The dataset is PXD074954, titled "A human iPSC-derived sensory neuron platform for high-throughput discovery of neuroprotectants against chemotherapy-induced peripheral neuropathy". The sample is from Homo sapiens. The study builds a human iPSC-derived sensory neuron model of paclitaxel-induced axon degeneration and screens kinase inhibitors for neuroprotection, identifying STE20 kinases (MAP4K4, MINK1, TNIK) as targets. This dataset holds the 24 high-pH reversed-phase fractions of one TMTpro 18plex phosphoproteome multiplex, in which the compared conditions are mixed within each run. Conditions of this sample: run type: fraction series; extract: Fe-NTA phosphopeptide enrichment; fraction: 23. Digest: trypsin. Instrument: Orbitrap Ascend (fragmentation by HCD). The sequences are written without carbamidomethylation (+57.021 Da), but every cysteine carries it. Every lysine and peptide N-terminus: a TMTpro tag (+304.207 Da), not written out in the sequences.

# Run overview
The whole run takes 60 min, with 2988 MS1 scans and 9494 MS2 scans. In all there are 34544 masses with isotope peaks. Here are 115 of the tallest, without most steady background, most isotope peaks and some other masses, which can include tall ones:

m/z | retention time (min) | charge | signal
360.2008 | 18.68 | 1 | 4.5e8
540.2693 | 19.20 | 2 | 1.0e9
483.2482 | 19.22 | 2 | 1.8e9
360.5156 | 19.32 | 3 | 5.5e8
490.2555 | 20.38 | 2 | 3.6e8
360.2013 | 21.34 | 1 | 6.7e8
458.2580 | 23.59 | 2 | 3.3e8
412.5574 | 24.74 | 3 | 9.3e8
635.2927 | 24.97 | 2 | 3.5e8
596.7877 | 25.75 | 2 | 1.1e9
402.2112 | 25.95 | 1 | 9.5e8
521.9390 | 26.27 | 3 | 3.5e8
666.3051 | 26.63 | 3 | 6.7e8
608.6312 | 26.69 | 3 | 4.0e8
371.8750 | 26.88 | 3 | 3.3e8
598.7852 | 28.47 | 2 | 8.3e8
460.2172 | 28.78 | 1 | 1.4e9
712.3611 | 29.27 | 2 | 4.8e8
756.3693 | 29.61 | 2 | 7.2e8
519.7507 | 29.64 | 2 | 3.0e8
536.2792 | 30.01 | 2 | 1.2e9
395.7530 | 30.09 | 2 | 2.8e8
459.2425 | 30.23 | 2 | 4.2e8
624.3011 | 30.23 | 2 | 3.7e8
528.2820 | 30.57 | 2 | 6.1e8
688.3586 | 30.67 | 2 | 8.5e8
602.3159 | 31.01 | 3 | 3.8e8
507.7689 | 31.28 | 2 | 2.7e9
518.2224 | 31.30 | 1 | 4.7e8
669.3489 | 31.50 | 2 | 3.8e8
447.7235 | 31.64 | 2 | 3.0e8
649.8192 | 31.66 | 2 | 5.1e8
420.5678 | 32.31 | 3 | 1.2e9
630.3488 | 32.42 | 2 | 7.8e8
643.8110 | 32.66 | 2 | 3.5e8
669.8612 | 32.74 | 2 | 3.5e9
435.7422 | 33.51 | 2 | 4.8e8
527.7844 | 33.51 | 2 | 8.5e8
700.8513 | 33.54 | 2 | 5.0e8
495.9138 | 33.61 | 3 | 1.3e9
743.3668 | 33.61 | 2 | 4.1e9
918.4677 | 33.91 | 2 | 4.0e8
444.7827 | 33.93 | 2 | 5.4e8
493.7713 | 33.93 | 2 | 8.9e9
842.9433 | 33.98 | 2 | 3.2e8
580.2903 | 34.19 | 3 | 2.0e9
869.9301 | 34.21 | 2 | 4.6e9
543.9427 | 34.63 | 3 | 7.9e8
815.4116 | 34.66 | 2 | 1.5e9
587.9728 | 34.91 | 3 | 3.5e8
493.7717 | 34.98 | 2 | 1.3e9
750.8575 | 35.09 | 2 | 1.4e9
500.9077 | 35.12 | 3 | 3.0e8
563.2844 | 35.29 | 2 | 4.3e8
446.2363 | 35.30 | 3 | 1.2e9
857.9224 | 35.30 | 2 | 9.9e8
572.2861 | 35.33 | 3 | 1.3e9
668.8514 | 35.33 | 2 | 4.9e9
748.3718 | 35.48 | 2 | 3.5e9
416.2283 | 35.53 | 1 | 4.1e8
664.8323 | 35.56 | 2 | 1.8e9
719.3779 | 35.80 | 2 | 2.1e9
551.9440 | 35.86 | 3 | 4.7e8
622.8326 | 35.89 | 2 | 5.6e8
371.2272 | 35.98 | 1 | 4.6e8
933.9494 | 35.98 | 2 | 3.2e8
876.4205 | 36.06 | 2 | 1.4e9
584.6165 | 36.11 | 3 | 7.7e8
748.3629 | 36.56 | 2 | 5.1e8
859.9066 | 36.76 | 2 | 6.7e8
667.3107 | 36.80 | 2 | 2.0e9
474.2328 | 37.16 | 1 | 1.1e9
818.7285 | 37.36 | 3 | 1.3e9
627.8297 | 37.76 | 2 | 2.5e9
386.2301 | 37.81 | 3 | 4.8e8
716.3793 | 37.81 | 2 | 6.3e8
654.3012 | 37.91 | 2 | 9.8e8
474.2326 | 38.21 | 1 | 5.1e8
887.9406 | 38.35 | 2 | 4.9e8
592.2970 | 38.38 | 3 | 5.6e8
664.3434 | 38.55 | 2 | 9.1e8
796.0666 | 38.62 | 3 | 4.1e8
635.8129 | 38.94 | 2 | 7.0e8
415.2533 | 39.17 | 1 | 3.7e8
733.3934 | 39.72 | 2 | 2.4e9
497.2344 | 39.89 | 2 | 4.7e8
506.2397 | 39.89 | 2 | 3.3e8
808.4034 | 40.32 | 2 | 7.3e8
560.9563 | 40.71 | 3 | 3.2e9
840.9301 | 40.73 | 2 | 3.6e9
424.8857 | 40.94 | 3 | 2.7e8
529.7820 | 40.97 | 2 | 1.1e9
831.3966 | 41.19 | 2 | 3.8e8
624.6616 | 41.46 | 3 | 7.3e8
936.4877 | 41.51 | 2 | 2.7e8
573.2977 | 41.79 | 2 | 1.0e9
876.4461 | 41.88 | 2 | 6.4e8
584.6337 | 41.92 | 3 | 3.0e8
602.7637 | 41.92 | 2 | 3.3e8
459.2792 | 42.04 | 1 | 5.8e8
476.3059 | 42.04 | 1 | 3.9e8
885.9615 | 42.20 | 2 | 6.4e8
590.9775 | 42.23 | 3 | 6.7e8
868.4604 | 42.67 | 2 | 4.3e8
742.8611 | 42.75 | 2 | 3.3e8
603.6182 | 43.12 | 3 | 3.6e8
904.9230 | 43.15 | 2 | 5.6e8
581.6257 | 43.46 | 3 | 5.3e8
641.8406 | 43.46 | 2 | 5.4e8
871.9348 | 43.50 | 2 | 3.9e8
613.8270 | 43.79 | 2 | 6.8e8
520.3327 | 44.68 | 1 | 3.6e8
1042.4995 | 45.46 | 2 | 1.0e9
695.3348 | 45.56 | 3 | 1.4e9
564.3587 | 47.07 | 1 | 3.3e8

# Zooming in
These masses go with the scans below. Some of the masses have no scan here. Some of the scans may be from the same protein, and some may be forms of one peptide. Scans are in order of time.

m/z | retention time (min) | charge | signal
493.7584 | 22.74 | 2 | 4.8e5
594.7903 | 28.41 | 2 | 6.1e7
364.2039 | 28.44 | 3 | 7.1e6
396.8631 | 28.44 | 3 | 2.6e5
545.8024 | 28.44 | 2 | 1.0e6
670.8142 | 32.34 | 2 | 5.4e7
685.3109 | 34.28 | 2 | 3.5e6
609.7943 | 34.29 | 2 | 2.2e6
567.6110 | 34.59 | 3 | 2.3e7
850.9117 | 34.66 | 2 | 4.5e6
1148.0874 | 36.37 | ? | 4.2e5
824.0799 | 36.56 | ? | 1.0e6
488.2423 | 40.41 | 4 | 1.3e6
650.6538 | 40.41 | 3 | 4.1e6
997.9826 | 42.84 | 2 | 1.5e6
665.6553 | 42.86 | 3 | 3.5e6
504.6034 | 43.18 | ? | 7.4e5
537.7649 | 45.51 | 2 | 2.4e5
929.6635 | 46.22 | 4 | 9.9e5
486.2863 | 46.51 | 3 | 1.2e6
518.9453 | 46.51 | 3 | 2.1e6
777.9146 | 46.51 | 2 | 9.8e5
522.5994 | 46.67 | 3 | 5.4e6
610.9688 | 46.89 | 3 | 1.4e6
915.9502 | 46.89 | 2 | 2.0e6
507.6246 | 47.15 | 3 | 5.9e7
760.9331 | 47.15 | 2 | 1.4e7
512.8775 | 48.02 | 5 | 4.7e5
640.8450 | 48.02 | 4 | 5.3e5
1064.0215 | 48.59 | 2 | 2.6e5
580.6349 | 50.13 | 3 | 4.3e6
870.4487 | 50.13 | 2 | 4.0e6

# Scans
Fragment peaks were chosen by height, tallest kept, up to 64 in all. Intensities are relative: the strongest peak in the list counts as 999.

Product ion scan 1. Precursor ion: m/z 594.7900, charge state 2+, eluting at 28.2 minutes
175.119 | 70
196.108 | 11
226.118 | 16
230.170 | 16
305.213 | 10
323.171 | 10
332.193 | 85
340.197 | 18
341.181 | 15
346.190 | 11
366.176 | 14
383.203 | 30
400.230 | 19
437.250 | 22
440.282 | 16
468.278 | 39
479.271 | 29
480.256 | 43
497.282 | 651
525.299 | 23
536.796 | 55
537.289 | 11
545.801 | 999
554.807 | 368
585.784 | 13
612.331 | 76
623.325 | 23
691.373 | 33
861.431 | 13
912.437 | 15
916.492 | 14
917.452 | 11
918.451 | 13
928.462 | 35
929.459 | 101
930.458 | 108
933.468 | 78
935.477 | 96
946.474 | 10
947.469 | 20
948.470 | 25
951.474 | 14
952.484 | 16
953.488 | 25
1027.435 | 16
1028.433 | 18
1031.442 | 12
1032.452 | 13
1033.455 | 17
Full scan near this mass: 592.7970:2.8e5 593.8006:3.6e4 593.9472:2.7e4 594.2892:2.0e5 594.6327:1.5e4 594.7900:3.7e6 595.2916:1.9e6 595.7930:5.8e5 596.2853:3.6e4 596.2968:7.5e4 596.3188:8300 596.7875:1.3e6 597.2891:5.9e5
Peak assignments: 175.119 [y(1)] | 400.230 [y(3)] | 497.282 [y(4)] | 468.278 [b(1)] | 525.299 [b(2)] | 383.203 [y(3)-NH3] | 479.271 [y(4)-H2O] | 480.256 [y(4)-NH3] | 623.325 [y(6)-H3PO4] | 691.373 [b(4)-H3PO4] | 440.282 [a(1)] | 545.801 [prec-H3PO4²⁺] | 585.784 [prec-H2O²⁺] | 226.118 [internal-PQ] | 323.171 [internal-PPQ] | 305.213 [tag ion]
Match: YGS(+79.97)PPQR 0.99

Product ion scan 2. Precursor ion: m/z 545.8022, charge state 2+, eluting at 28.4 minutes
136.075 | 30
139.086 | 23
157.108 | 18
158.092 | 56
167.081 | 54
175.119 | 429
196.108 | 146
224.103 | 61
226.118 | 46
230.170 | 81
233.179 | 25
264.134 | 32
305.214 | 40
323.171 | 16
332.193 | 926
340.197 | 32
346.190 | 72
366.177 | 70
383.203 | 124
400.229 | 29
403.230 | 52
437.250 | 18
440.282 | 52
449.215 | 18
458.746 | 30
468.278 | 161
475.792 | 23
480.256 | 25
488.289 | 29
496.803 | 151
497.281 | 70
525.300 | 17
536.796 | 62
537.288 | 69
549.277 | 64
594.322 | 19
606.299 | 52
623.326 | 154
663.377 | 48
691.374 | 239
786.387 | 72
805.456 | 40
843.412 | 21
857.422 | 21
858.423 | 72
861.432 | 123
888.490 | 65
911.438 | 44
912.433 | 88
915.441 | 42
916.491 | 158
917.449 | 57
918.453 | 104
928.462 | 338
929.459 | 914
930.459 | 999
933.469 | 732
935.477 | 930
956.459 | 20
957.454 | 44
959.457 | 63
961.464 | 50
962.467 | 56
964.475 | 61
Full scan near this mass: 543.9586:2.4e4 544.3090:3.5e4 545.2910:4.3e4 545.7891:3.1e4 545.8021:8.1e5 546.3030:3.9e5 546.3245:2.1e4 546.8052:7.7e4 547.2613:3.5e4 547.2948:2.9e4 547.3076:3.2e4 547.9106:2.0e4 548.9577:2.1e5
Against scan 1, this peptide measures about 97.98 Da lighter. Shared peaks include that scan's b(1), b(2), y(1), y(3) and y(4).
Peak assignments: 175.119 [y(1)] | 400.229 [y(3)] | 497.281 [y(4)] | 623.326 [y(6)] | 468.278 [b(1)] | 525.300 [b(2)] | 594.322 [b(3)] | 691.374 [b(4)] | 916.491 [b(6)] | 157.108 [y(1)-H2O] | 158.092 [y(1)-NH3] | 383.203 [y(3)-NH3] | 480.256 [y(4)-NH3] | 549.277 [y(5)-NH3] | 606.299 [y(6)-NH3] | 440.282 [a(1)] | 663.377 [a(4)] | 888.490 [a(6)] | 536.796 [prec-H2O²⁺] | 537.288 [prec-NH3²⁺] | 224.103 [internal-GS(-18.01)P] | 264.134 [internal-S(-18.01)PP] | 323.171 [internal-PPQ] | 136.075 [immonium Y] | 305.214 [tag ion]
Match: YGS(-18.01)PPQR 0.90

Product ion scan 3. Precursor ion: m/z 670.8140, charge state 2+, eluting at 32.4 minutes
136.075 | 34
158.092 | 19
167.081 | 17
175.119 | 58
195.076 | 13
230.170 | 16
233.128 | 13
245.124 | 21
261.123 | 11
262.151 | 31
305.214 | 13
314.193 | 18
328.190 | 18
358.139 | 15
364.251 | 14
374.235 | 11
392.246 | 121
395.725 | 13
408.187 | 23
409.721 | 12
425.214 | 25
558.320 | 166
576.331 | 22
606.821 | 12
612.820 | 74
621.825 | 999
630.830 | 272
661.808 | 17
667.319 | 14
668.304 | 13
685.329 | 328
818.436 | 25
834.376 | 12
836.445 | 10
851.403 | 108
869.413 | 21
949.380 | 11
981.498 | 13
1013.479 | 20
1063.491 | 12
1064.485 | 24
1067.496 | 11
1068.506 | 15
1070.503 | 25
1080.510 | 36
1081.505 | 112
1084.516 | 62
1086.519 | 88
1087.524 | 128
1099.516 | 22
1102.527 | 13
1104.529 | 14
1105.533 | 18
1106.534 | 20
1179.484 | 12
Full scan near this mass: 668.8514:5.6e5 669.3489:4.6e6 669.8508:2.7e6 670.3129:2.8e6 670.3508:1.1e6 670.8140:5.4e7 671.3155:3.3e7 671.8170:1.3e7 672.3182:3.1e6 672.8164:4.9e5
Peak assignments: 175.119 [y(1)] | 262.151 [y(2)] | 425.214 [y(3)] | 685.329 [y(5)] | 949.380 [y(7)] | 392.246 [b(1)] | 158.092 [y(1)-NH3] | 245.124 [y(2)-NH3] | 408.187 [y(3)-NH3] | 667.319 [y(5)-H2O] | 668.304 [y(5)-NH3] | 851.403 [y(7)-H3PO4] | 558.320 [b(3)-H3PO4] | 818.436 [b(5)-H3PO4] | 981.498 [b(6)-H3PO4] | 364.251 [a(1)] | 621.825 [prec-H3PO4²⁺] | 661.808 [prec-H2O²⁺] | 233.128 [internal-PY-CO] | 261.123 [internal-PY] | 136.075 [immonium Y] | 305.214 [tag ion]
Match: SPS(+79.97)PYYSR 0.98

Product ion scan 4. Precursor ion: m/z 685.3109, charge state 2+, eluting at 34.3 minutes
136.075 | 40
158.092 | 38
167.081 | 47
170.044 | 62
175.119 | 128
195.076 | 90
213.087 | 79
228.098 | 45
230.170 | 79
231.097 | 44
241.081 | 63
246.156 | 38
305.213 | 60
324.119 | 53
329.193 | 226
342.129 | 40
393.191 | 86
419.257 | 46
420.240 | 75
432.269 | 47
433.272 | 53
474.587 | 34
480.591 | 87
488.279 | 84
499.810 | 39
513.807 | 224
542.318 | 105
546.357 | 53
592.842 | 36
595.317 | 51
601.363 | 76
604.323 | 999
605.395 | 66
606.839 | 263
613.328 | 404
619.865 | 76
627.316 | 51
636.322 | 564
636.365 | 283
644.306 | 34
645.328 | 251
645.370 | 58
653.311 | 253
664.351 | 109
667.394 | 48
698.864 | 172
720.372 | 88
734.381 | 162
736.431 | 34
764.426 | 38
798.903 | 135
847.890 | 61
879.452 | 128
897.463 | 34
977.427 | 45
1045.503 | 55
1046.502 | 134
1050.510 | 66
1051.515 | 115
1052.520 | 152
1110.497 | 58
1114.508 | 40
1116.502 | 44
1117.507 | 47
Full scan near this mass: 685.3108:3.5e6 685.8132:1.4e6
Peak assignments: 175.119 [y(1)] | 246.156 [y(2)] | 393.191 [y(3)] | 419.257 [b(1)] | 977.427 [b(5)] | 158.092 [y(1)-NH3] | 329.193 [y(3)-CH4SO] | 488.279 [b(2)-H3PO4] | 601.363 [b(3)-H3PO4] | 764.426 [b(4)-H3PO4] | 879.452 [b(5)-H3PO4] | 636.322 [prec-H3PO4²⁺] | 653.311 [prec-CH4SO²⁺] | 136.075 [immonium Y] | 305.213 [tag ion]
Match: NS(+79.97)LYDM(+15.99)AR 0.99

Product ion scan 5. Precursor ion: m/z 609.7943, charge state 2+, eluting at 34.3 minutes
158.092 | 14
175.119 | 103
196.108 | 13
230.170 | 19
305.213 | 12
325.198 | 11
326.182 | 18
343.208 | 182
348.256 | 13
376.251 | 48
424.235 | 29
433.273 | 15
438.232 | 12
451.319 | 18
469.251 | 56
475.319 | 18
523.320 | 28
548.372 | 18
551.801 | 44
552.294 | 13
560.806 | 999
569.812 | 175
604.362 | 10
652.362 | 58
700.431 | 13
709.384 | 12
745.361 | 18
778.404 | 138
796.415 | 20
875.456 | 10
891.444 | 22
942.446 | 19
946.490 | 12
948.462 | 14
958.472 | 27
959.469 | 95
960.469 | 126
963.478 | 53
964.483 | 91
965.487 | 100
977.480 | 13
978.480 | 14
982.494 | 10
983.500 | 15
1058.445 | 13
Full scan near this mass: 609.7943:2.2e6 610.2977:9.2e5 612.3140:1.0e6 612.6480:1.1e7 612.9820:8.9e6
Peak assignments: 175.119 [y(1)] | 343.208 [y(3)] | 376.251 [b(1)] | 523.320 [b(2)] | 652.362 [b(3)] | 709.384 [b(4)] | 158.092 [y(1)-NH3] | 325.198 [y(3)-H2O] | 326.182 [y(3)-NH3] | 469.251 [y(5)-H3PO4] | 745.361 [y(7)-H3PO4] | 778.404 [b(5)-H3PO4] | 875.456 [b(6)-H3PO4] | 946.490 [b(7)-H3PO4] | 348.256 [a(1)] | 560.806 [prec-H3PO4²⁺] | 305.213 [tag ion]
Match: AFEGS(+79.97)PAR 0.99

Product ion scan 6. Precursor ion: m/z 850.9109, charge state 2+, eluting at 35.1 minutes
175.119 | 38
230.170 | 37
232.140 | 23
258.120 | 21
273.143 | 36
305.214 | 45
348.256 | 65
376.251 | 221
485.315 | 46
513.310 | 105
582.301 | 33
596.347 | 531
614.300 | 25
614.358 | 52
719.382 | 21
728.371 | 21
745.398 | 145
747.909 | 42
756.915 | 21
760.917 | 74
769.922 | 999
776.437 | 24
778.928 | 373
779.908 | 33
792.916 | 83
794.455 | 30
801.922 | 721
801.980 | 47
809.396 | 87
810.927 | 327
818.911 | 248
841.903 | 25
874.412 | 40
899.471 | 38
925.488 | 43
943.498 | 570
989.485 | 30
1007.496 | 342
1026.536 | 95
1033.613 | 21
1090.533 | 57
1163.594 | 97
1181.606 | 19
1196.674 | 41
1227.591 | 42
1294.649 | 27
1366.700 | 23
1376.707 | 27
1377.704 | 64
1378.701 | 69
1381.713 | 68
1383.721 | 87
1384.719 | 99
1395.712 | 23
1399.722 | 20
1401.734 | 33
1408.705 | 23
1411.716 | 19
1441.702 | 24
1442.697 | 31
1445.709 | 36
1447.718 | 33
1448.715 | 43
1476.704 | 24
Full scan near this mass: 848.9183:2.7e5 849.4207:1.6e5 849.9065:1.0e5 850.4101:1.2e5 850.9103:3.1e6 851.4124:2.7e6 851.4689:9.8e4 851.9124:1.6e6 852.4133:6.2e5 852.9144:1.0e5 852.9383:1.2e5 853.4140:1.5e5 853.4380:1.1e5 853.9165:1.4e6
Peak assignments: 175.119 [y(1)] | 232.140 [y(2)] | 809.396 [y(7)] | 1007.496 [y(9)] | 376.251 [b(1)] | 513.310 [b(2)] | 989.485 [b(6)] | 745.398 [y(7)-CH4SO] | 943.498 [y(9)-CH4SO] | 1090.533 [y(10)-H3PO4] | 1227.591 [y(11)-H3PO4] | 614.300 [y(11)-H3PO4²⁺] | 596.347 [b(3)-H3PO4] | 874.412 [b(5)-H2O] | 348.256 [a(1)] | 485.315 [a(2)] | 801.922 [prec-H3PO4²⁺] | 818.911 [prec-CH4SO²⁺] | 841.903 [prec-H2O²⁺] | 305.214 [tag ion]
Match: AHT(+79.97)PTPGIYM(+15.99)GR 0.95

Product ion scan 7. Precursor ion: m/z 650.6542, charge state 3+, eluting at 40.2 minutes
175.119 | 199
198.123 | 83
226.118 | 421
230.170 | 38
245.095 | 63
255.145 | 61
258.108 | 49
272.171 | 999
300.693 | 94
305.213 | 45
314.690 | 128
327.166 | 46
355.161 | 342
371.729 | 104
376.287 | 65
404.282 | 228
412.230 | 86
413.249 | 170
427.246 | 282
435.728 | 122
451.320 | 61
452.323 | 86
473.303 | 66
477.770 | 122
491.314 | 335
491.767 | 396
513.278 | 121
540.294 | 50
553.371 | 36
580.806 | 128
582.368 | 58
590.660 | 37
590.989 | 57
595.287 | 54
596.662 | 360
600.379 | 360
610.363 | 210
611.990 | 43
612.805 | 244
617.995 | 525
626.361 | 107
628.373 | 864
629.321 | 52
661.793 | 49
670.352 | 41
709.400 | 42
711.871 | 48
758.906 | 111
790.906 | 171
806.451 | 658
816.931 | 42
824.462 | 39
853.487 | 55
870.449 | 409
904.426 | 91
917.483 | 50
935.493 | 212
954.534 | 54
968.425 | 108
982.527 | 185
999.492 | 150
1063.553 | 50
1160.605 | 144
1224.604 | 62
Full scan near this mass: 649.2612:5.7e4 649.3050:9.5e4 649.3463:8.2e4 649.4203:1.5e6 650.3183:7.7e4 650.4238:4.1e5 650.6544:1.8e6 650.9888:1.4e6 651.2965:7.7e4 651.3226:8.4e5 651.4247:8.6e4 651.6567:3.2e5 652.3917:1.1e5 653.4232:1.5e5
Peak assignments: 175.119 [y(1)] | 272.171 [y(2)] | 968.425 [y(8)] | 661.793 [y(11)²⁺] | 404.282 [b(1)] | 491.314 [b(2)] | 628.373 [b(3)] | 314.690 [b(3)²⁺] | 853.487 [b(5)] | 427.246 [b(5)²⁺] | 982.527 [b(6)] | 491.767 [b(6)²⁺] | 540.294 [b(7)²⁺] | 670.352 [b(9)²⁺] | 255.145 [y(2)-NH3] | 412.230 [y(4)-H3PO4] | 513.278 [y(5)-H3PO4] | 626.361 [y(6)-H3PO4] | 870.449 [y(8)-H3PO4] | 904.426 [y(8)-CH4SO] | 435.728 [y(8)-H3PO4²⁺] | 999.492 [y(9)-H3PO4] | 1224.604 [y(11)-H3PO4] | 612.805 [y(11)-H3PO4²⁺] | 473.303 [b(2)-H2O] | 610.363 [b(3)-H2O] | 711.871 [b(10)-H2O²⁺] | 790.906 [b(12)-H3PO4²⁺] | 376.287 [a(1)] | 600.379 [a(3)] | 954.534 [a(6)] | 617.995 [prec-H3PO4³⁺] | 629.321 [prec-CH4SO³⁺] | 198.123 [internal-PQ-CO] | 226.118 [internal-PQ] | 245.095 [internal-PM(+15.99)] | 258.108 [internal-QE] | 355.161 [internal-PQE] | 305.213 [tag ion]
Match: VSHPQEPM(+15.99)LTAS(+79.97)PR 0.95

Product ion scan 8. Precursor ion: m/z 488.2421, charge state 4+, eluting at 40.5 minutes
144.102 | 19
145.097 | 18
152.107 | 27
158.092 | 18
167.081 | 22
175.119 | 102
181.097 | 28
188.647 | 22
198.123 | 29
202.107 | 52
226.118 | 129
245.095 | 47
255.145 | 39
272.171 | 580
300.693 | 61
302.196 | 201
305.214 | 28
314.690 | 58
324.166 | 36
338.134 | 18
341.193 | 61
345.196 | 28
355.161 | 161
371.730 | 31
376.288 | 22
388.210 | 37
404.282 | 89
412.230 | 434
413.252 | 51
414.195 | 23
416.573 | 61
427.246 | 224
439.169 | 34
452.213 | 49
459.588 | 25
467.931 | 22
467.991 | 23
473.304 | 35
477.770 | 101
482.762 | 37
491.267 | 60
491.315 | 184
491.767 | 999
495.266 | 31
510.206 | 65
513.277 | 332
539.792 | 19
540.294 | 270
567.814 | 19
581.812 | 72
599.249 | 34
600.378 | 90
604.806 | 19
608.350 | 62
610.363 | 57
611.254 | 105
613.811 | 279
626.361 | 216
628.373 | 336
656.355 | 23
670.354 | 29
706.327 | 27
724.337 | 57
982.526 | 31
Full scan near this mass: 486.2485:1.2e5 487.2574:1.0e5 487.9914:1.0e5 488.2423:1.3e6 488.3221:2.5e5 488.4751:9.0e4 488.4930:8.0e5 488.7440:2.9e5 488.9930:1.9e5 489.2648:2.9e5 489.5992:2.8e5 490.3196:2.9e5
The same neutral mass as scan 7, in a different charge state and at about the same time. Shared peaks include scan 7's b(3)²⁺, b(5)²⁺, b(6), b(6)²⁺, b(7)²⁺, b(9)²⁺, y(1) and y(2).
Peak assignments: 175.119 [y(1)] | 272.171 [y(2)] | 439.169 [y(3)] | 510.206 [y(4)] | 611.254 [y(5)] | 724.337 [y(6)] | 404.282 [b(1)] | 491.315 [b(2)] | 628.373 [b(3)] | 314.690 [b(3)²⁺] | 427.246 [b(5)²⁺] | 982.526 [b(6)] | 491.767 [b(6)²⁺] | 540.294 [b(7)²⁺] | 613.811 [b(8)²⁺] | 670.354 [b(9)²⁺] | 158.092 [y(1)-NH3] | 255.145 [y(2)-NH3] | 341.193 [y(3)-H3PO4] | 412.230 [y(4)-H3PO4] | 513.277 [y(5)-H3PO4] | 626.361 [y(6)-H3PO4] | 706.327 [y(6)-H2O] | 473.304 [b(2)-H2O] | 610.363 [b(3)-H2O] | 482.762 [b(6)-H2O²⁺] | 604.806 [b(8)-H2O²⁺] | 376.288 [a(1)] | 600.378 [a(3)] | 198.123 [internal-PQ-CO] | 226.118 [internal-PQ] | 245.095 [internal-PM(+15.99)] | 355.161 [internal-PQE] | 452.213 [internal-PQEP] | 599.249 [internal-PQEPM(+15.99)] | 305.214 [tag ion]
Match: VSHPQEPM(+15.99)LTAS(+79.97)PR 0.99

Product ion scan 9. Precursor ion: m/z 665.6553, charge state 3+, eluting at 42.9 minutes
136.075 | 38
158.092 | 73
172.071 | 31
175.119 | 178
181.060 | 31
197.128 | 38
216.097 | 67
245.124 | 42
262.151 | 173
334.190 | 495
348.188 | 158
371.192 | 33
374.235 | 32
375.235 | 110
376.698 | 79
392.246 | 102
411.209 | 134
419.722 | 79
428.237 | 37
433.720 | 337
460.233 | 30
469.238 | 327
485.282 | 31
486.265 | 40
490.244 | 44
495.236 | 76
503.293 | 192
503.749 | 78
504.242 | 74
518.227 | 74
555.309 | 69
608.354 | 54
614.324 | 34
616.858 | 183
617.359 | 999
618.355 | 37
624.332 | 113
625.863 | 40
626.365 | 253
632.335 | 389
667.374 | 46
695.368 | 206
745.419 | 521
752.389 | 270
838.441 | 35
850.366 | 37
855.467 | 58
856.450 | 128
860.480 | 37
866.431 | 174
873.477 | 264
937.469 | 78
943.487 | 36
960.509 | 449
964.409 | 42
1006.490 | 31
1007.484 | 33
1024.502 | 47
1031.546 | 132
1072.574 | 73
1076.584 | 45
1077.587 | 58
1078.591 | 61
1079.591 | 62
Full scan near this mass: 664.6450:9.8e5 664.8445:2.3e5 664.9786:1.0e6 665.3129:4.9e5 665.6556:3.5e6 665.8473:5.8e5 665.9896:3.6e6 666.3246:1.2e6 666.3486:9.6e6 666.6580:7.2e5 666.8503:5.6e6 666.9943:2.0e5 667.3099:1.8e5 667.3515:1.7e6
Peak assignments: 175.119 [y(1)] | 262.151 [y(2)] | 375.235 [y(3)] | 503.293 [y(4)] | 632.335 [y(5)] | 745.419 [y(6)] | 873.477 [y(7)] | 960.509 [y(8)] | 1031.546 [y(9)] | 392.246 [b(1)] | 555.309 [b(2)] | 850.366 [b(5)] | 964.409 [b(6)] | 158.092 [y(1)-NH3] | 245.124 [y(2)-NH3] | 485.282 [y(4)-H2O] | 486.265 [y(4)-NH3] | 614.324 [y(5)-H2O] | 855.467 [y(7)-H2O] | 856.450 [y(7)-NH3] | 428.237 [y(7)-H2O²⁺] | 943.487 [y(8)-NH3] | 624.332 [b(3)-H3PO4] | 695.368 [b(4)-H3PO4] | 752.389 [b(5)-H3PO4] | 866.431 [b(6)-H3PO4] | 937.469 [b(7)-H3PO4] | 1024.502 [b(8)-H3PO4] | 172.071 [internal-GN] | 216.097 [internal-SQ] | 371.192 [internal-QLE] | 136.075 [immonium Y]
Match: SYS(+79.97)AGNASQLEQLSR 0.99

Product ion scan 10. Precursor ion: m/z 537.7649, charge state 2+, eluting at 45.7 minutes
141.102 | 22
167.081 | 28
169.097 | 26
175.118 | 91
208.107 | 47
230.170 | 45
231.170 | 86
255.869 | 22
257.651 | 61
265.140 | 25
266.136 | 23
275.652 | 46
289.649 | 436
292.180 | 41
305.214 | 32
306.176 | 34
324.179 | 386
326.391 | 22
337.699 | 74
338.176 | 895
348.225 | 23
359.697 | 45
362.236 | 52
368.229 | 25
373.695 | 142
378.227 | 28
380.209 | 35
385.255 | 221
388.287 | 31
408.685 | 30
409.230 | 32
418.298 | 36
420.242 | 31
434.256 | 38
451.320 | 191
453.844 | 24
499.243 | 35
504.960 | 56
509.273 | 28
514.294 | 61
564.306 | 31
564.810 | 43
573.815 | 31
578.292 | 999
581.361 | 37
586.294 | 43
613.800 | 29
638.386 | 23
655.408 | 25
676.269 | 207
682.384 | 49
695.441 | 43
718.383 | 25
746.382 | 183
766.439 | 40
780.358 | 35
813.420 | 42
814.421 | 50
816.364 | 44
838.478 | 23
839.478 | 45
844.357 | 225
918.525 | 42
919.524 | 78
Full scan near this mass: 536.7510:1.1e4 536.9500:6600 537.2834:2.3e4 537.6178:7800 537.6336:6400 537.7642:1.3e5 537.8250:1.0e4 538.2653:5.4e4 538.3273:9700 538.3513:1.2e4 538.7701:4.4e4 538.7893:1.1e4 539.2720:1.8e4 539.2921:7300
Peak assignments: 231.170 [y(2)] | 362.236 [b(1)] | 509.273 [b(2)] | 676.269 [b(3)] | 844.357 [b(5)] | 578.292 [b(3)-H3PO4] | 746.382 [b(5)-H3PO4] | 780.358 [b(5)-CH4SO] | 816.364 [a(5)] | 305.214 [tag ion]
Match: GM(+15.99)S(+79.97)PAVL 0.98

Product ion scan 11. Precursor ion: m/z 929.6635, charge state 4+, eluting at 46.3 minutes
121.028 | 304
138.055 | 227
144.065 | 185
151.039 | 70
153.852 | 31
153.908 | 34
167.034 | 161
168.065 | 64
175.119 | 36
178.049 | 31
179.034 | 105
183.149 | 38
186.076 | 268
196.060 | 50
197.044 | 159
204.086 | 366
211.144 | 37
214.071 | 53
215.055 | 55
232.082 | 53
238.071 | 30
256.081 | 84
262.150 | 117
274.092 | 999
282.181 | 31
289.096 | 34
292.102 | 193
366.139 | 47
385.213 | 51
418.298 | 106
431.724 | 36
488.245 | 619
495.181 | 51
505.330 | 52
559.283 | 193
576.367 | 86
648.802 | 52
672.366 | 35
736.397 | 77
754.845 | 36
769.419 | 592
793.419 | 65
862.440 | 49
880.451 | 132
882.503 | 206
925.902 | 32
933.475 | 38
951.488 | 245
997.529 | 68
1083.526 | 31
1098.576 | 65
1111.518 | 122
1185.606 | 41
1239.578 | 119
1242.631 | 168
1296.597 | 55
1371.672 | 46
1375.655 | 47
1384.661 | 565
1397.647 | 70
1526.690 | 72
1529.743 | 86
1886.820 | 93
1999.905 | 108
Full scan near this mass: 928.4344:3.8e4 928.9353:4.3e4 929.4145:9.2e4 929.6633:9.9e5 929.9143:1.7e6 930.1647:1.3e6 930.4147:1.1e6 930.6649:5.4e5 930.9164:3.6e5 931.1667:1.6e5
Peak assignments: 175.119 [y(1)] | 262.150 [y(2)] | 488.245 [y(4)] | 559.283 [y(5)] | 672.366 [y(6)] | 769.419 [y(7)] | 385.213 [y(7)²⁺] | 882.503 [y(8)] | 997.529 [y(9)] | 1098.576 [y(10)] | 1185.606 [y(11)] | 1242.631 [y(12)] | 1371.672 [y(13)] | 1529.743 [y(15)] | 418.298 [b(1)] | 505.330 [b(2)] | 576.367 [b(3)] | 736.397 [b(4)] | 793.419 [b(5)] | 880.451 [b(6)] | 951.488 [b(7)] | 1111.518 [b(8)] | 1239.578 [b(9)] | 1296.597 [b(10)] | 1397.647 [b(11)] | 1526.690 [b(12)] | 1886.820 [b(16)] | 1999.905 [b(17)] | 862.440 [b(6)-H2O] | 933.475 [b(7)-H2O] | 1083.526 [a(8)] | 138.055 [HexNAc fragment] | 144.065 [HexNAc fragment] | 168.065 [HexNAc-2H2O] | 186.076 [HexNAc-H2O] | 204.086 [HexNAc] | 274.092 [NeuAc-H2O] | 292.102 [NeuAc] | 366.139 [HexHexNAc] | 1384.661 [Y0²⁺] | 183.149 [internal-LP-CO] | 211.144 [internal-LP] | 282.181 [internal-PLA] | 289.096 [internal-CQ]
Match: LSACGSACQGTEGSTDLPLAPESR, carrying O-linked sugar of composition HexNAc1Hex1NeuAc2 (+947.323 Da) at an undetermined site 0.90

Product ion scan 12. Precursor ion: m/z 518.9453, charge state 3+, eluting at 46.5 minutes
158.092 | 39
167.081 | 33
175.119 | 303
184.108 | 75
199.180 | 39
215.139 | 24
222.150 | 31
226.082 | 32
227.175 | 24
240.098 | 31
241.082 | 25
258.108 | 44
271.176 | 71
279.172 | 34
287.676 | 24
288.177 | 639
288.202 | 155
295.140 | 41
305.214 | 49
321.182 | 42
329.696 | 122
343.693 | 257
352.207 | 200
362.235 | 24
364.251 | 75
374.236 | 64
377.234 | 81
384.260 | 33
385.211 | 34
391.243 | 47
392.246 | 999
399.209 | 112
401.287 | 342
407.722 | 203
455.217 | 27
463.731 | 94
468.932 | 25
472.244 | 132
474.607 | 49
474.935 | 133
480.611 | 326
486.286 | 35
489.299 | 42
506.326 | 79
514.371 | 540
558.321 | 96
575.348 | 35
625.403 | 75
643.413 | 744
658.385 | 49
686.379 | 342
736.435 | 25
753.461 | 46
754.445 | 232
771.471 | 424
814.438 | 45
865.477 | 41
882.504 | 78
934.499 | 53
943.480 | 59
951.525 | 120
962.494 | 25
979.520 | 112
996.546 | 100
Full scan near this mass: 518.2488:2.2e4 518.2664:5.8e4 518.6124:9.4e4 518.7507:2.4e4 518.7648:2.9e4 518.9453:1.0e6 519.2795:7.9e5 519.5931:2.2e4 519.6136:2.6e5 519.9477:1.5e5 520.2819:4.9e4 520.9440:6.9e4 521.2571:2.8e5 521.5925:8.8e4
Peak assignments: 175.119 [y(1)] | 288.202 [y(2)] | 401.287 [y(3)] | 514.371 [y(4)] | 643.413 [y(5)] | 771.471 [y(6)] | 392.246 [b(1)] | 489.299 [b(2)] | 158.092 [y(1)-NH3] | 271.176 [y(2)-NH3] | 384.260 [y(3)-NH3] | 625.403 [y(5)-H2O] | 753.461 [y(6)-H2O] | 754.445 [y(6)-NH3] | 377.234 [y(6)-H2O²⁺] | 882.504 [y(7)-NH3] | 558.321 [b(3)-H3PO4] | 686.379 [b(4)-H3PO4] | 814.438 [b(5)-H3PO4] | 943.480 [b(6)-H3PO4] | 364.251 [a(1)] | 486.286 [prec-H3PO4³⁺] | 199.180 [internal-IL-CO] | 227.175 [internal-IL] | 240.098 [internal-QE-H2O] | 258.108 [internal-QE] | 305.214 [tag ion]
Match: SPS(+79.97)QQEILLR 0.98

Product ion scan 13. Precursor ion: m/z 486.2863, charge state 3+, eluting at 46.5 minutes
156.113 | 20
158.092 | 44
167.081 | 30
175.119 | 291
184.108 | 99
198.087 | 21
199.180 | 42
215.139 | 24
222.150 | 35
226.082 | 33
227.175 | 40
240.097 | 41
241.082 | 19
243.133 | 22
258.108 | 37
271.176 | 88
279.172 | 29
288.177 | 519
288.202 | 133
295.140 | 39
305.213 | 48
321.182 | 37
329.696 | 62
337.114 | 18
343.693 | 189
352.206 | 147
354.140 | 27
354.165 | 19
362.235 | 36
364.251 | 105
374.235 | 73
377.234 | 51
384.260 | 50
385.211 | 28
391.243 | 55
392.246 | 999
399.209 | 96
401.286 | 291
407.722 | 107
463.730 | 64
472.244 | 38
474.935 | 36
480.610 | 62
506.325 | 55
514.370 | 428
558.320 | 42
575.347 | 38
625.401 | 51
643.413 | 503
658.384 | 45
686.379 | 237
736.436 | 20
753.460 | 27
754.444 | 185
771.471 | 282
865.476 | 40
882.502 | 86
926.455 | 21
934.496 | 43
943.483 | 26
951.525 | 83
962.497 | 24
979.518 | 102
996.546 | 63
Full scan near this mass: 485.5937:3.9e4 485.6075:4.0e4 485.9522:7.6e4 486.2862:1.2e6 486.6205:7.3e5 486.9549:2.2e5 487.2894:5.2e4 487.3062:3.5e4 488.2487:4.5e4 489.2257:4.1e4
Compared with scan 12, the neutral mass is about 97.98 Da lighter. Recurring here: scan 12's b(1), y(1), y(2), y(3), y(4), y(5) and y(6).
Peak assignments: 175.119 [y(1)] | 288.202 [y(2)] | 401.286 [y(3)] | 514.370 [y(4)] | 643.413 [y(5)] | 771.471 [y(6)] | 392.246 [b(1)] | 558.320 [b(3)] | 686.379 [b(4)] | 943.483 [b(6)] | 158.092 [y(1)-NH3] | 271.176 [y(2)-NH3] | 384.260 [y(3)-NH3] | 625.401 [y(5)-H2O] | 753.460 [y(6)-H2O] | 754.444 [y(6)-NH3] | 377.234 [y(6)-H2O²⁺] | 882.502 [y(7)-NH3] | 951.525 [y(8)-NH3] | 926.455 [b(6)-NH3] | 364.251 [a(1)] | 658.384 [a(4)] | 480.610 [prec-NH3³⁺] | 167.081 [internal-PS(-18.01)] | 198.087 [internal-S(-18.01)Q] | 199.180 [internal-IL-CO] | 215.139 [internal-EI-CO] | 227.175 [internal-IL] | 240.097 [internal-QE-H2O] | 243.133 [internal-EI] | 258.108 [internal-QE] | 295.140 [internal-PS(-18.01)Q] | 305.213 [tag ion]
Match: SPS(-18.01)QQEILLR 0.85

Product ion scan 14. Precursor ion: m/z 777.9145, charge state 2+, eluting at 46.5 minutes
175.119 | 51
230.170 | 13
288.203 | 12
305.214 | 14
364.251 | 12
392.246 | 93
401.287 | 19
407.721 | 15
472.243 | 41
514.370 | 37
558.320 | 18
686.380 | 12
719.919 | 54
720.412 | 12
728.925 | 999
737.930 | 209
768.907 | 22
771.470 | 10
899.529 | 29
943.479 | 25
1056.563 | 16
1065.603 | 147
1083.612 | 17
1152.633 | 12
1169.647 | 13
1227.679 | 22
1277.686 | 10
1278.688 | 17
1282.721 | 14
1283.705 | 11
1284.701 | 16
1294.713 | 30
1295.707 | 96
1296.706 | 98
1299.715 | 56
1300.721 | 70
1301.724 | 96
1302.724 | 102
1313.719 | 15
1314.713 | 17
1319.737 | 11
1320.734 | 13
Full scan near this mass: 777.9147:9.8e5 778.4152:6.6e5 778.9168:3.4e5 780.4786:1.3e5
The same neutral mass as scan 12, at another charge and at about the same time. Shared peaks include scan 12's b(1), y(1), y(2), y(3), y(4) and y(6).
Peak assignments: 175.119 [y(1)] | 288.203 [y(2)] | 401.287 [y(3)] | 514.370 [y(4)] | 771.470 [y(6)] | 899.529 [y(7)] | 392.246 [b(1)] | 1065.603 [y(9)-H3PO4] | 558.320 [b(3)-H3PO4] | 686.380 [b(4)-H3PO4] | 943.479 [b(6)-H3PO4] | 1056.563 [b(7)-H3PO4] | 1169.647 [b(8)-H3PO4] | 1282.721 [b(9)-H3PO4] | 364.251 [a(1)] | 728.925 [prec-H3PO4²⁺] | 768.907 [prec-H2O²⁺] | 305.214 [tag ion]
Match: SPS(+79.97)QQEILLR 0.75 or S(+79.97)PSQQEILLR 0.25
Positional isomers that this scan does not fully resolve.

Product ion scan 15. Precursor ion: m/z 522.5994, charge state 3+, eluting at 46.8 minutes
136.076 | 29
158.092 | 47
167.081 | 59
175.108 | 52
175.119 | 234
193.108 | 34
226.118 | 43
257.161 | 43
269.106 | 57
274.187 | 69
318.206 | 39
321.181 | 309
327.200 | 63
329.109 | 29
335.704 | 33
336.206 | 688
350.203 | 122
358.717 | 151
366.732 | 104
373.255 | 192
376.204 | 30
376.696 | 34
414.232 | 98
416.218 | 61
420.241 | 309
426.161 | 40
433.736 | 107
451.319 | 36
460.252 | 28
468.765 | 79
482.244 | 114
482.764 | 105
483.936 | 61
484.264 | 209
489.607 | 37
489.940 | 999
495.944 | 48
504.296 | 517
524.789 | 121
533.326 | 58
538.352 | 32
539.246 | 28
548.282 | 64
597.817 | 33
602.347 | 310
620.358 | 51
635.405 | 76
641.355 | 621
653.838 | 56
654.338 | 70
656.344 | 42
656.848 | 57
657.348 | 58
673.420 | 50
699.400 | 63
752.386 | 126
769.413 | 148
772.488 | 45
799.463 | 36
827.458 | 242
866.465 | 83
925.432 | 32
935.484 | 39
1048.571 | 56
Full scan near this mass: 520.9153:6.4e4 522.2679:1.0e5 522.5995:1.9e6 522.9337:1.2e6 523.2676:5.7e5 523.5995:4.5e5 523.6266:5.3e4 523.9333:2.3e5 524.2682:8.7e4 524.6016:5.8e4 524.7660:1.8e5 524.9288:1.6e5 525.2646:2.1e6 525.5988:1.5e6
Peak assignments: 175.119 [y(1)] | 274.187 [y(2)] | 373.255 [y(3)] | 504.296 [y(4)] | 641.355 [y(5)] | 321.181 [y(5)²⁺] | 769.413 [y(6)] | 866.465 [y(7)] | 433.736 [y(7)²⁺] | 420.241 [b(1)] | 533.326 [b(2)] | 925.432 [b(5)] | 158.092 [y(1)-NH3] | 257.161 [y(2)-NH3] | 752.386 [y(6)-NH3] | 376.696 [y(6)-NH3²⁺] | 935.484 [y(8)-H3PO4] | 1048.571 [y(9)-H3PO4] | 524.789 [y(9)-H3PO4²⁺] | 602.347 [b(3)-H3PO4] | 699.400 [b(4)-H3PO4] | 827.458 [b(5)-H3PO4] | 482.764 [b(6)-H3PO4²⁺] | 548.282 [b(7)-H3PO4²⁺] | 597.817 [b(8)-H3PO4²⁺] | 489.940 [prec-H3PO4³⁺] | 226.118 [internal-PQ] | 269.106 [internal-HM]
Match: DLS(+79.97)PQHMVVR 0.99

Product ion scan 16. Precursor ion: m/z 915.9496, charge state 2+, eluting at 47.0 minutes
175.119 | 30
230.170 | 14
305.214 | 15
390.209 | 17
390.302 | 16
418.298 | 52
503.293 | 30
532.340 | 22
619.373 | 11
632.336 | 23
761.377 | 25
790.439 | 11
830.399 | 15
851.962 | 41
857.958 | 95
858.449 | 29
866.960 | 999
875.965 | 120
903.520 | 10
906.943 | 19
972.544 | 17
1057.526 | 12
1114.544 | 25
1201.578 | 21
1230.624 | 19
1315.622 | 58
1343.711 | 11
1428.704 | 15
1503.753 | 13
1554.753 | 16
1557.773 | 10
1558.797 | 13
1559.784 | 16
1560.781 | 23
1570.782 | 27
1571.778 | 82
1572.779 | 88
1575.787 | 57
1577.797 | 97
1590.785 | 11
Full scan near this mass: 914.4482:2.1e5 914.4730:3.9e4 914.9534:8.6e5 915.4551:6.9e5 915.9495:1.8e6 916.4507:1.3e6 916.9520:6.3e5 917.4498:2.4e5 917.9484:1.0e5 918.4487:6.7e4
Peak assignments: 175.119 [y(1)] | 390.209 [y(4)] | 503.293 [y(5)] | 632.336 [y(6)] | 761.377 [y(7)] | 418.298 [b(1)] | 532.340 [b(2)] | 619.373 [b(3)] | 790.439 [b(6)] | 903.520 [b(7)] | 830.399 [y(8)-H3PO4] | 1057.526 [y(11)-H3PO4] | 1114.544 [y(12)-H3PO4] | 1201.578 [y(13)-H3PO4] | 1315.622 [y(14)-H3PO4] | 972.544 [b(8)-H3PO4] | 1230.624 [b(10)-H3PO4] | 1343.711 [b(11)-H3PO4] | 1558.797 [b(14)-H3PO4] | 390.302 [a(1)] | 866.960 [prec-H3PO4²⁺] | 906.943 [prec-H2O²⁺] | 305.214 [tag ion]
Match: LNSGGGLS(+79.97)EELGSAR 0.99

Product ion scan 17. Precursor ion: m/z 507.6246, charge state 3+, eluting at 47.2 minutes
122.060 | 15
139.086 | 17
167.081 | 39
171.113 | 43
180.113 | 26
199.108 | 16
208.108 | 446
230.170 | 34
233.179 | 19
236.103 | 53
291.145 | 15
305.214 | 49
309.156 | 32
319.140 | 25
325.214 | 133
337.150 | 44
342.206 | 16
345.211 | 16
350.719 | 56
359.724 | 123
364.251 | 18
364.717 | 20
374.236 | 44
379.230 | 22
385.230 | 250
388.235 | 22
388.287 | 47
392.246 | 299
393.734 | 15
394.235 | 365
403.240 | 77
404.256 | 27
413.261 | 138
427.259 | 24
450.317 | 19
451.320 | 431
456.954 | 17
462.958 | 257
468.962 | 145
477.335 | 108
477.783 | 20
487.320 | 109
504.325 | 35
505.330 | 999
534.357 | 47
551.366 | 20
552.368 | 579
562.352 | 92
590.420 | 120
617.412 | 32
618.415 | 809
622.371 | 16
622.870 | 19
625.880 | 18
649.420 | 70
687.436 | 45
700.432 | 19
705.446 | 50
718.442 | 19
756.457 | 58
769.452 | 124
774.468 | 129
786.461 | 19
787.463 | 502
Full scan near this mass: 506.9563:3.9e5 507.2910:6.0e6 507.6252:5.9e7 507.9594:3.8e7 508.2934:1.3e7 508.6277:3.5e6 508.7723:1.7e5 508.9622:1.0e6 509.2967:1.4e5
Peak assignments: 451.320 [y(1)] | 552.368 [y(2)] | 649.420 [y(3)] | 325.214 [y(3)²⁺] | 392.246 [b(1)] | 505.330 [b(2)] | 618.415 [b(3)] | 705.446 [b(4)] | 534.357 [y(2)-H2O] | 718.442 [y(4)-H3PO4] | 359.724 [y(4)-H3PO4²⁺] | 403.240 [y(5)-H3PO4²⁺] | 487.320 [b(2)-H2O] | 687.436 [b(4)-H2O] | 774.468 [b(5)-H3PO4] | 364.251 [a(1)] | 477.335 [a(2)] | 590.420 [a(3)] | 171.113 [internal-PT-CO] | 199.108 [internal-PT] | 305.214 [tag ion]
Match: SLLSS(+79.97)PTK 0.99

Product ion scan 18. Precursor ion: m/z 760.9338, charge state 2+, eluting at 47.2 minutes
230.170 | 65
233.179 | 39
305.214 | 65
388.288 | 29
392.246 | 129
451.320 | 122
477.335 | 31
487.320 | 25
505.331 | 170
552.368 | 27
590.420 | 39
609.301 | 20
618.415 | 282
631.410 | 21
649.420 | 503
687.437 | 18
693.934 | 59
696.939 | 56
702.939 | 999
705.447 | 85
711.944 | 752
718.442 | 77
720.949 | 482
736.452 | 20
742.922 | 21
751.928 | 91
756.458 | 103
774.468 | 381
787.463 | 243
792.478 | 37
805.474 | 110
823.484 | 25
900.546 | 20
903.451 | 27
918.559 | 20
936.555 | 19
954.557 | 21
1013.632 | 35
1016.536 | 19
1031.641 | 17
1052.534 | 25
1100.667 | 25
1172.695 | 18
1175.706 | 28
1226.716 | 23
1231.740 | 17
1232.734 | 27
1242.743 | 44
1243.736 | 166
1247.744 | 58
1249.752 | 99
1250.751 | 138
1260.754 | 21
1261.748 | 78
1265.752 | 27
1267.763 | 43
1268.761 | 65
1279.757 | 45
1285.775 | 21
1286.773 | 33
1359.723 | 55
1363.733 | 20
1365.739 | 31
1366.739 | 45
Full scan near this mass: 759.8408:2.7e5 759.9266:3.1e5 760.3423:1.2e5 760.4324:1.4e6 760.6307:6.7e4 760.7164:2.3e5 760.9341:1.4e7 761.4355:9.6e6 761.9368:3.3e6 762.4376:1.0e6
The same neutral mass as scan 17, at another charge and at about the same time. Shared peaks include that scan's b(1), b(2), b(3), b(4), y(1), y(2) and y(3).
Peak assignments: 451.320 [y(1)] | 552.368 [y(2)] | 649.420 [y(3)] | 903.451 [y(5)] | 1016.536 [y(6)] | 392.246 [b(1)] | 505.331 [b(2)] | 618.415 [b(3)] | 705.447 [b(4)] | 631.410 [y(3)-H2O] | 718.442 [y(4)-H3PO4] | 805.474 [y(5)-H3PO4] | 918.559 [y(6)-H3PO4] | 1031.641 [y(7)-H3PO4] | 487.320 [b(2)-H2O] | 687.437 [b(4)-H2O] | 774.468 [b(5)-H3PO4] | 1052.534 [b(7)-H2O] | 477.335 [a(2)] | 590.420 [a(3)] | 711.944 [prec-H3PO4²⁺] | 751.928 [prec-H2O²⁺] | 305.214 [tag ion]
Match: SLLSS(+79.97)PTK 0.95

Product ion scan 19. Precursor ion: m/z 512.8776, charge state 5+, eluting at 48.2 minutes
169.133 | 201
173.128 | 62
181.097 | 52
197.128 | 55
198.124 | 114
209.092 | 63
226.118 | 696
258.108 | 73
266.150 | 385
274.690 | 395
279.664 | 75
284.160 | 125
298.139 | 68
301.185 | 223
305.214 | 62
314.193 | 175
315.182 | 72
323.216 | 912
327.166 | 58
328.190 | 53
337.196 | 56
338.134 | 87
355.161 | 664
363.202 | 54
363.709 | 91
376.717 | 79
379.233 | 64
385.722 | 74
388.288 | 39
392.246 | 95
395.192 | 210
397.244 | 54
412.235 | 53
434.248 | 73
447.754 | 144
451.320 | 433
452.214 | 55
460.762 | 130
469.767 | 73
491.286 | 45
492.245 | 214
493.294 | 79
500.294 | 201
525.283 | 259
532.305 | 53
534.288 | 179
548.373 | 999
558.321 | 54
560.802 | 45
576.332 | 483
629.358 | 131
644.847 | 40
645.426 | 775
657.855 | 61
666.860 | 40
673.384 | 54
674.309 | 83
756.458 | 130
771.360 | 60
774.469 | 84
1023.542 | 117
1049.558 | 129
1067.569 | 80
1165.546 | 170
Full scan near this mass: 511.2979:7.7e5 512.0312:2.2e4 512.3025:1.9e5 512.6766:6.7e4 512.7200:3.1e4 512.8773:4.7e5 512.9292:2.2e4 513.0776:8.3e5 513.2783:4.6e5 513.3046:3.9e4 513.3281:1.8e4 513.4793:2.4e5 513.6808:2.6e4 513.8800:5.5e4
Peak assignments: 451.320 [y(1)] | 548.373 [y(2)] | 274.690 [y(2)²⁺] | 645.426 [y(3)] | 323.216 [y(3)²⁺] | 774.469 [y(4)] | 500.294 [y(6)²⁺] | 392.246 [b(1)] | 493.294 [b(2)] | 674.309 [b(3)] | 771.360 [b(4)] | 1165.546 [b(8)] | 756.458 [y(4)-H2O] | 491.286 [y(6)-H2O²⁺] | 576.332 [b(3)-H3PO4] | 673.384 [b(4)-H3PO4] | 1067.569 [b(8)-H3PO4] | 169.133 [internal-PV-CO] | 197.128 [internal-PV] | 198.124 [internal-PQ-CO] | 226.118 [internal-PQ] | 258.108 [internal-QE] | 266.150 [internal-PPA] | 284.160 [internal-PVS] | 298.139 [internal-PAE] | 355.161 [internal-PQE] | 363.202 [internal-PPPA] | 395.192 [internal-PPAE] | 397.244 [internal-PVSL] | 452.214 [internal-PQEP] | 492.245 [internal-PPPAE] | 305.214 [tag ion]
Match: STT(+79.97)PPPAEPVSLPQEPPK 0.95

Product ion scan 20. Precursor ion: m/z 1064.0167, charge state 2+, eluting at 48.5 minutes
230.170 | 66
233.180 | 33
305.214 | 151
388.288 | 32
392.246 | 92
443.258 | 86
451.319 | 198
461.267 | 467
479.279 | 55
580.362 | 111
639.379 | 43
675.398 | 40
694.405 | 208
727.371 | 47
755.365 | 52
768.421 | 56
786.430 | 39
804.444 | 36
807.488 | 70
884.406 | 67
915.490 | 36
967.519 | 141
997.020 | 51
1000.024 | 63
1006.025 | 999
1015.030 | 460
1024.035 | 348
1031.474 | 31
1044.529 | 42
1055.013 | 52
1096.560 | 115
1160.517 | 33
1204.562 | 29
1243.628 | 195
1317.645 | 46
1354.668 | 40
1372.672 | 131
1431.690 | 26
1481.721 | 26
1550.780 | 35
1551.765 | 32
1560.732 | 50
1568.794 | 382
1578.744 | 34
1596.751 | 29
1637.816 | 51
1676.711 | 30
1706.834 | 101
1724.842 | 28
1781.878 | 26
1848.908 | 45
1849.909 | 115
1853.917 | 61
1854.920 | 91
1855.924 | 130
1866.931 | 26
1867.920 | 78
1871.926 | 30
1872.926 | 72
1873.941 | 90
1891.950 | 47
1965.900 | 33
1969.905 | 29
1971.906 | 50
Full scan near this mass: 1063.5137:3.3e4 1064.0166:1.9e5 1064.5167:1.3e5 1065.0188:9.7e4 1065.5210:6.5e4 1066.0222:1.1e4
Peak assignments: 451.319 [y(1)] | 580.362 [y(2)] | 694.405 [y(3)] | 807.488 [y(4)] | 967.519 [y(5)] | 1096.560 [y(6)] | 1243.628 [y(7)] | 1372.672 [y(8)] | 1568.794 [y(10)] | 392.246 [b(1)] | 755.365 [b(4)] | 884.406 [b(5)] | 1031.474 [b(6)] | 1160.517 [b(7)] | 1676.711 [b(11)] | 1354.668 [y(8)-H2O] | 727.371 [y(9)-H2O²⁺] | 1550.780 [y(10)-H2O] | 1551.765 [y(10)-NH3] | 1637.816 [y(11)-H3PO4] | 461.267 [b(2)-H3PO4] | 786.430 [b(5)-H3PO4] | 1578.744 [b(11)-H3PO4] | 1015.030 [prec-H3PO4²⁺] | 1055.013 [prec-H2O²⁺] | 305.214 [tag ion]
Match: SS(+79.97)PVEFECINEK 0.99

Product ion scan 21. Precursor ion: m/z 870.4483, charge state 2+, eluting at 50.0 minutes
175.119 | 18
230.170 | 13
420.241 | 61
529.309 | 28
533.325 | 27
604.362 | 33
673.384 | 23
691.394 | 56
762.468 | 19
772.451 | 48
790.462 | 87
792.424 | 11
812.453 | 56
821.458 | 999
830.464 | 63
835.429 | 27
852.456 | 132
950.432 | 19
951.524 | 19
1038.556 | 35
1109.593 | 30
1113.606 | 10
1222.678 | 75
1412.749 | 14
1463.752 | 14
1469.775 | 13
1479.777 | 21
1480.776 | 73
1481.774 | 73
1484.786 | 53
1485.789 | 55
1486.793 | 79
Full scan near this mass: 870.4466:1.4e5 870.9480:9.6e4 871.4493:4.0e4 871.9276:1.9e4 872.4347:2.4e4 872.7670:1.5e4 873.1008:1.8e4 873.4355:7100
Peak assignments: 175.119 [y(1)] | 950.432 [y(8)] | 420.241 [b(1)] | 533.325 [b(2)] | 604.362 [b(3)] | 691.394 [b(4)] | 790.462 [b(5)] | 1113.606 [b(8)] | 529.309 [y(5)-H3PO4] | 852.456 [y(8)-H3PO4] | 951.524 [y(9)-H3PO4] | 1038.556 [y(10)-H3PO4] | 1109.593 [y(11)-H3PO4] | 1222.678 [y(12)-H3PO4] | 673.384 [b(4)-H2O] | 772.451 [b(5)-H2O] | 762.468 [a(5)] | 821.458 [prec-H3PO4²⁺]
Match: DLASVPPELTAS(+79.97)R 0.55 or DLASVPPELT(+79.97)ASR 0.40
Positional isomers that this scan does not fully resolve.

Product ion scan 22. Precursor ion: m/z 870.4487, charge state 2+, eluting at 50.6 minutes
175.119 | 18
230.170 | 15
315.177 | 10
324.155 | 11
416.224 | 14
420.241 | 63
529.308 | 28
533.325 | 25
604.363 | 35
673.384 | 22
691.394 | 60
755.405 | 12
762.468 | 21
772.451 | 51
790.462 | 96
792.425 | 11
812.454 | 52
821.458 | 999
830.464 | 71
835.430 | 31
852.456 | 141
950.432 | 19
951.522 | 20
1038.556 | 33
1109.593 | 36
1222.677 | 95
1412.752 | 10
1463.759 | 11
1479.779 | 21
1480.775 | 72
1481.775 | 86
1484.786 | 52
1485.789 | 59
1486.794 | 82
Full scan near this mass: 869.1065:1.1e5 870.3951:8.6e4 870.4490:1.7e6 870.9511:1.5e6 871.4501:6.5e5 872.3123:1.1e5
Peak assignments: 175.119 [y(1)] | 950.432 [y(8)] | 420.241 [b(1)] | 533.325 [b(2)] | 604.363 [b(3)] | 691.394 [b(4)] | 790.462 [b(5)] | 315.177 [y(3)-H3PO4] | 416.224 [y(4)-H3PO4] | 529.308 [y(5)-H3PO4] | 755.405 [y(7)-H3PO4] | 852.456 [y(8)-H3PO4] | 951.522 [y(9)-H3PO4] | 1038.556 [y(10)-H3PO4] | 1109.593 [y(11)-H3PO4] | 1222.677 [y(12)-H3PO4] | 673.384 [b(4)-H2O] | 772.451 [b(5)-H2O] | 762.468 [a(5)] | 821.458 [prec-H3PO4²⁺] | 324.155 [internal-PPE]
Match: DLASVPPELTAS(+79.97)R 0.80 or DLASVPPELT(+79.97)ASR 0.15
Positional isomers that this scan does not fully resolve.

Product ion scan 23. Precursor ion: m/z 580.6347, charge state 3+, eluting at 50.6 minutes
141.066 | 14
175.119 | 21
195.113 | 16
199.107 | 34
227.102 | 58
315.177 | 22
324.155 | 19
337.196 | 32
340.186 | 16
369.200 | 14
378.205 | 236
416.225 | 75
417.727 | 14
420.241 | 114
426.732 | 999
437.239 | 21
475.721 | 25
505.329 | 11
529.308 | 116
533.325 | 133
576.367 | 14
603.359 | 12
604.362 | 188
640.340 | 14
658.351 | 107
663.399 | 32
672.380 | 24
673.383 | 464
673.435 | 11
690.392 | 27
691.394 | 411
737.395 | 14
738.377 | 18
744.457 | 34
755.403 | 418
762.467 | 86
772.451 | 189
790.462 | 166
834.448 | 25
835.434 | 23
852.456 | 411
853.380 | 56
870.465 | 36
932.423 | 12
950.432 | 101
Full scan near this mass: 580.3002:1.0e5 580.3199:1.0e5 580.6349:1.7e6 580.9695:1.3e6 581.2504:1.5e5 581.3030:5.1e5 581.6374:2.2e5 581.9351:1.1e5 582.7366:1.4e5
Peak assignments: 175.119 [y(1)] | 853.380 [y(7)] | 950.432 [y(8)] | 475.721 [y(8)²⁺] | 420.241 [b(1)] | 533.325 [b(2)] | 604.362 [b(3)] | 691.394 [b(4)] | 790.462 [b(5)] | 315.177 [y(3)-H3PO4] | 416.225 [y(4)-H3PO4] | 529.308 [y(5)-H3PO4] | 658.351 [y(6)-H3PO4] | 755.403 [y(7)-H3PO4] | 378.205 [y(7)-H3PO4²⁺] | 852.456 [y(8)-H3PO4] | 932.423 [y(8)-H2O] | 426.732 [y(8)-H3PO4²⁺] | 673.383 [b(4)-H2O] | 772.451 [b(5)-H2O] | 505.329 [a(2)] | 576.367 [a(3)] | 663.399 [a(4)] | 762.467 [a(5)] | 195.113 [internal-PP] | 199.107 [internal-PE-CO] | 227.102 [internal-PE] | 324.155 [internal-PPE] | 340.186 [internal-PEL] | 437.239 [internal-PPEL]
Match: DLASVPPELTAS(+79.97)R 0.80 or DLASVPPELT(+79.97)ASR 0.20
Positional isomers that this scan does not fully resolve.

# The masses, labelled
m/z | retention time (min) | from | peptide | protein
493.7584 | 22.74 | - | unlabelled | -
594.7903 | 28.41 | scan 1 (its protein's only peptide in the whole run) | YGS(+79.97)PPQR | CASC3 (rests on one peptide)
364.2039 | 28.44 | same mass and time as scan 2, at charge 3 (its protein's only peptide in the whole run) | YGS(-18.01)PPQR | CASC3 (rests on one peptide)
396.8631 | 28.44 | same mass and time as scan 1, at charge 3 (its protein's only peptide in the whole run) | YGS(+79.97)PPQR | CASC3 (rests on one peptide)
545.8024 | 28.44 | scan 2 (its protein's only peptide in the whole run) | YGS(-18.01)PPQR | CASC3 (rests on one peptide)
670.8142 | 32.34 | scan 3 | SPS(+79.97)PYYSR | TRA2A (or a close relative)
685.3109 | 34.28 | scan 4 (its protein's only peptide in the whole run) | NS(+79.97)LYDM(+15.99)AR | RBM4B (or a close relative) (rests on one peptide)
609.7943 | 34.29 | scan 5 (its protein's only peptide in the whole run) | AFEGS(+79.97)PAR | CHD6 (rests on one peptide)
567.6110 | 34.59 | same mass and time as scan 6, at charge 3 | AHT(+79.97)PTPGIYM(+15.99)GR | TRA2A
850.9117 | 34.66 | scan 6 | AHT(+79.97)PTPGIYM(+15.99)GR | TRA2A
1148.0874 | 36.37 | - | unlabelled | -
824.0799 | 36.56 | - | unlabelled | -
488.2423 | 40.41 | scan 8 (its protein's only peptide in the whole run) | VSHPQEPM(+15.99)LTAS(+79.97)PR | NOS1AP (rests on one peptide)
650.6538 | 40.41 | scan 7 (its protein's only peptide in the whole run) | VSHPQEPM(+15.99)LTAS(+79.97)PR | NOS1AP (rests on one peptide)
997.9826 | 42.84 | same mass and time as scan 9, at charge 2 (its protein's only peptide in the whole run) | SYS(+79.97)AGNASQLEQLSR | KANK1 (rests on one peptide)
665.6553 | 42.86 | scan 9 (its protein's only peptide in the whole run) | SYS(+79.97)AGNASQLEQLSR | KANK1 (rests on one peptide)
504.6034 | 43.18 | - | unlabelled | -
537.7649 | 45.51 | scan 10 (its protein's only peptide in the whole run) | GM(+15.99)S(+79.97)PAVL | ELP6 (rests on one peptide)
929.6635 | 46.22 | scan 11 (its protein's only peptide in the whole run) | LSACGSACQGTEGSTDLPLAPESR, carrying O-linked sugar of composition HexNAc1Hex1NeuAc2 (+947.323 Da) at an undetermined site | ANGPTL4 (rests on one peptide)
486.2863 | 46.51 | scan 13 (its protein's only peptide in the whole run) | SPS(-18.01)QQEILLR | DAGLA (rests on one peptide)
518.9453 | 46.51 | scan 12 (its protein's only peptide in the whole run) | SPS(+79.97)QQEILLR | DAGLA (rests on one peptide)
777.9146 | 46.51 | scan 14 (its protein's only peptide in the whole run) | SPS(+79.97)QQEILLR (site uncertain) | DAGLA (rests on one peptide)
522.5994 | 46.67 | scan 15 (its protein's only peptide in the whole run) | DLS(+79.97)PQHMVVR | HARS2 (rests on one peptide)
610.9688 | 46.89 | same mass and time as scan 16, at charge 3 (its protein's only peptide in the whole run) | LNSGGGLS(+79.97)EELGSAR | EHMT2 (rests on one peptide)
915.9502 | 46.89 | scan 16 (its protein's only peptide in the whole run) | LNSGGGLS(+79.97)EELGSAR | EHMT2 (rests on one peptide)
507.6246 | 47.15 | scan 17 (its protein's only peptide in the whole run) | SLLSS(+79.97)PTK | AKAP1 (rests on one peptide)
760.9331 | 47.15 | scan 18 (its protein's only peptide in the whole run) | SLLSS(+79.97)PTK | AKAP1 (rests on one peptide)
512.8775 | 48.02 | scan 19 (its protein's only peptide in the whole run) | STT(+79.97)PPPAEPVSLPQEPPK | G3BP2 (rests on one peptide)
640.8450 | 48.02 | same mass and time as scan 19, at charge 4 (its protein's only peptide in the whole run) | STT(+79.97)PPPAEPVSLPQEPPK | G3BP2 (rests on one peptide)
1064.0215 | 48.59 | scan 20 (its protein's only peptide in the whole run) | SS(+79.97)PVEFECINEK | CPNE3 (rests on one peptide)
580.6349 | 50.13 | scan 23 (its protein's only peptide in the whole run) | DLASVPPELTAS(+79.97)R (site uncertain) | DVL3 (rests on one peptide)
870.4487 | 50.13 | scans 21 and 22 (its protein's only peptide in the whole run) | DLASVPPELTAS(+79.97)R (site uncertain) | DVL3 (rests on one peptide)

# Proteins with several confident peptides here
- Scans 3 and 6: 2 peptides of Transformer-2 protein homolog alpha (TRA2A, Q13595). These scans cover residues 200-211 and 260-267 of its 282 residues. 1 of the peptides could also come from a close relative.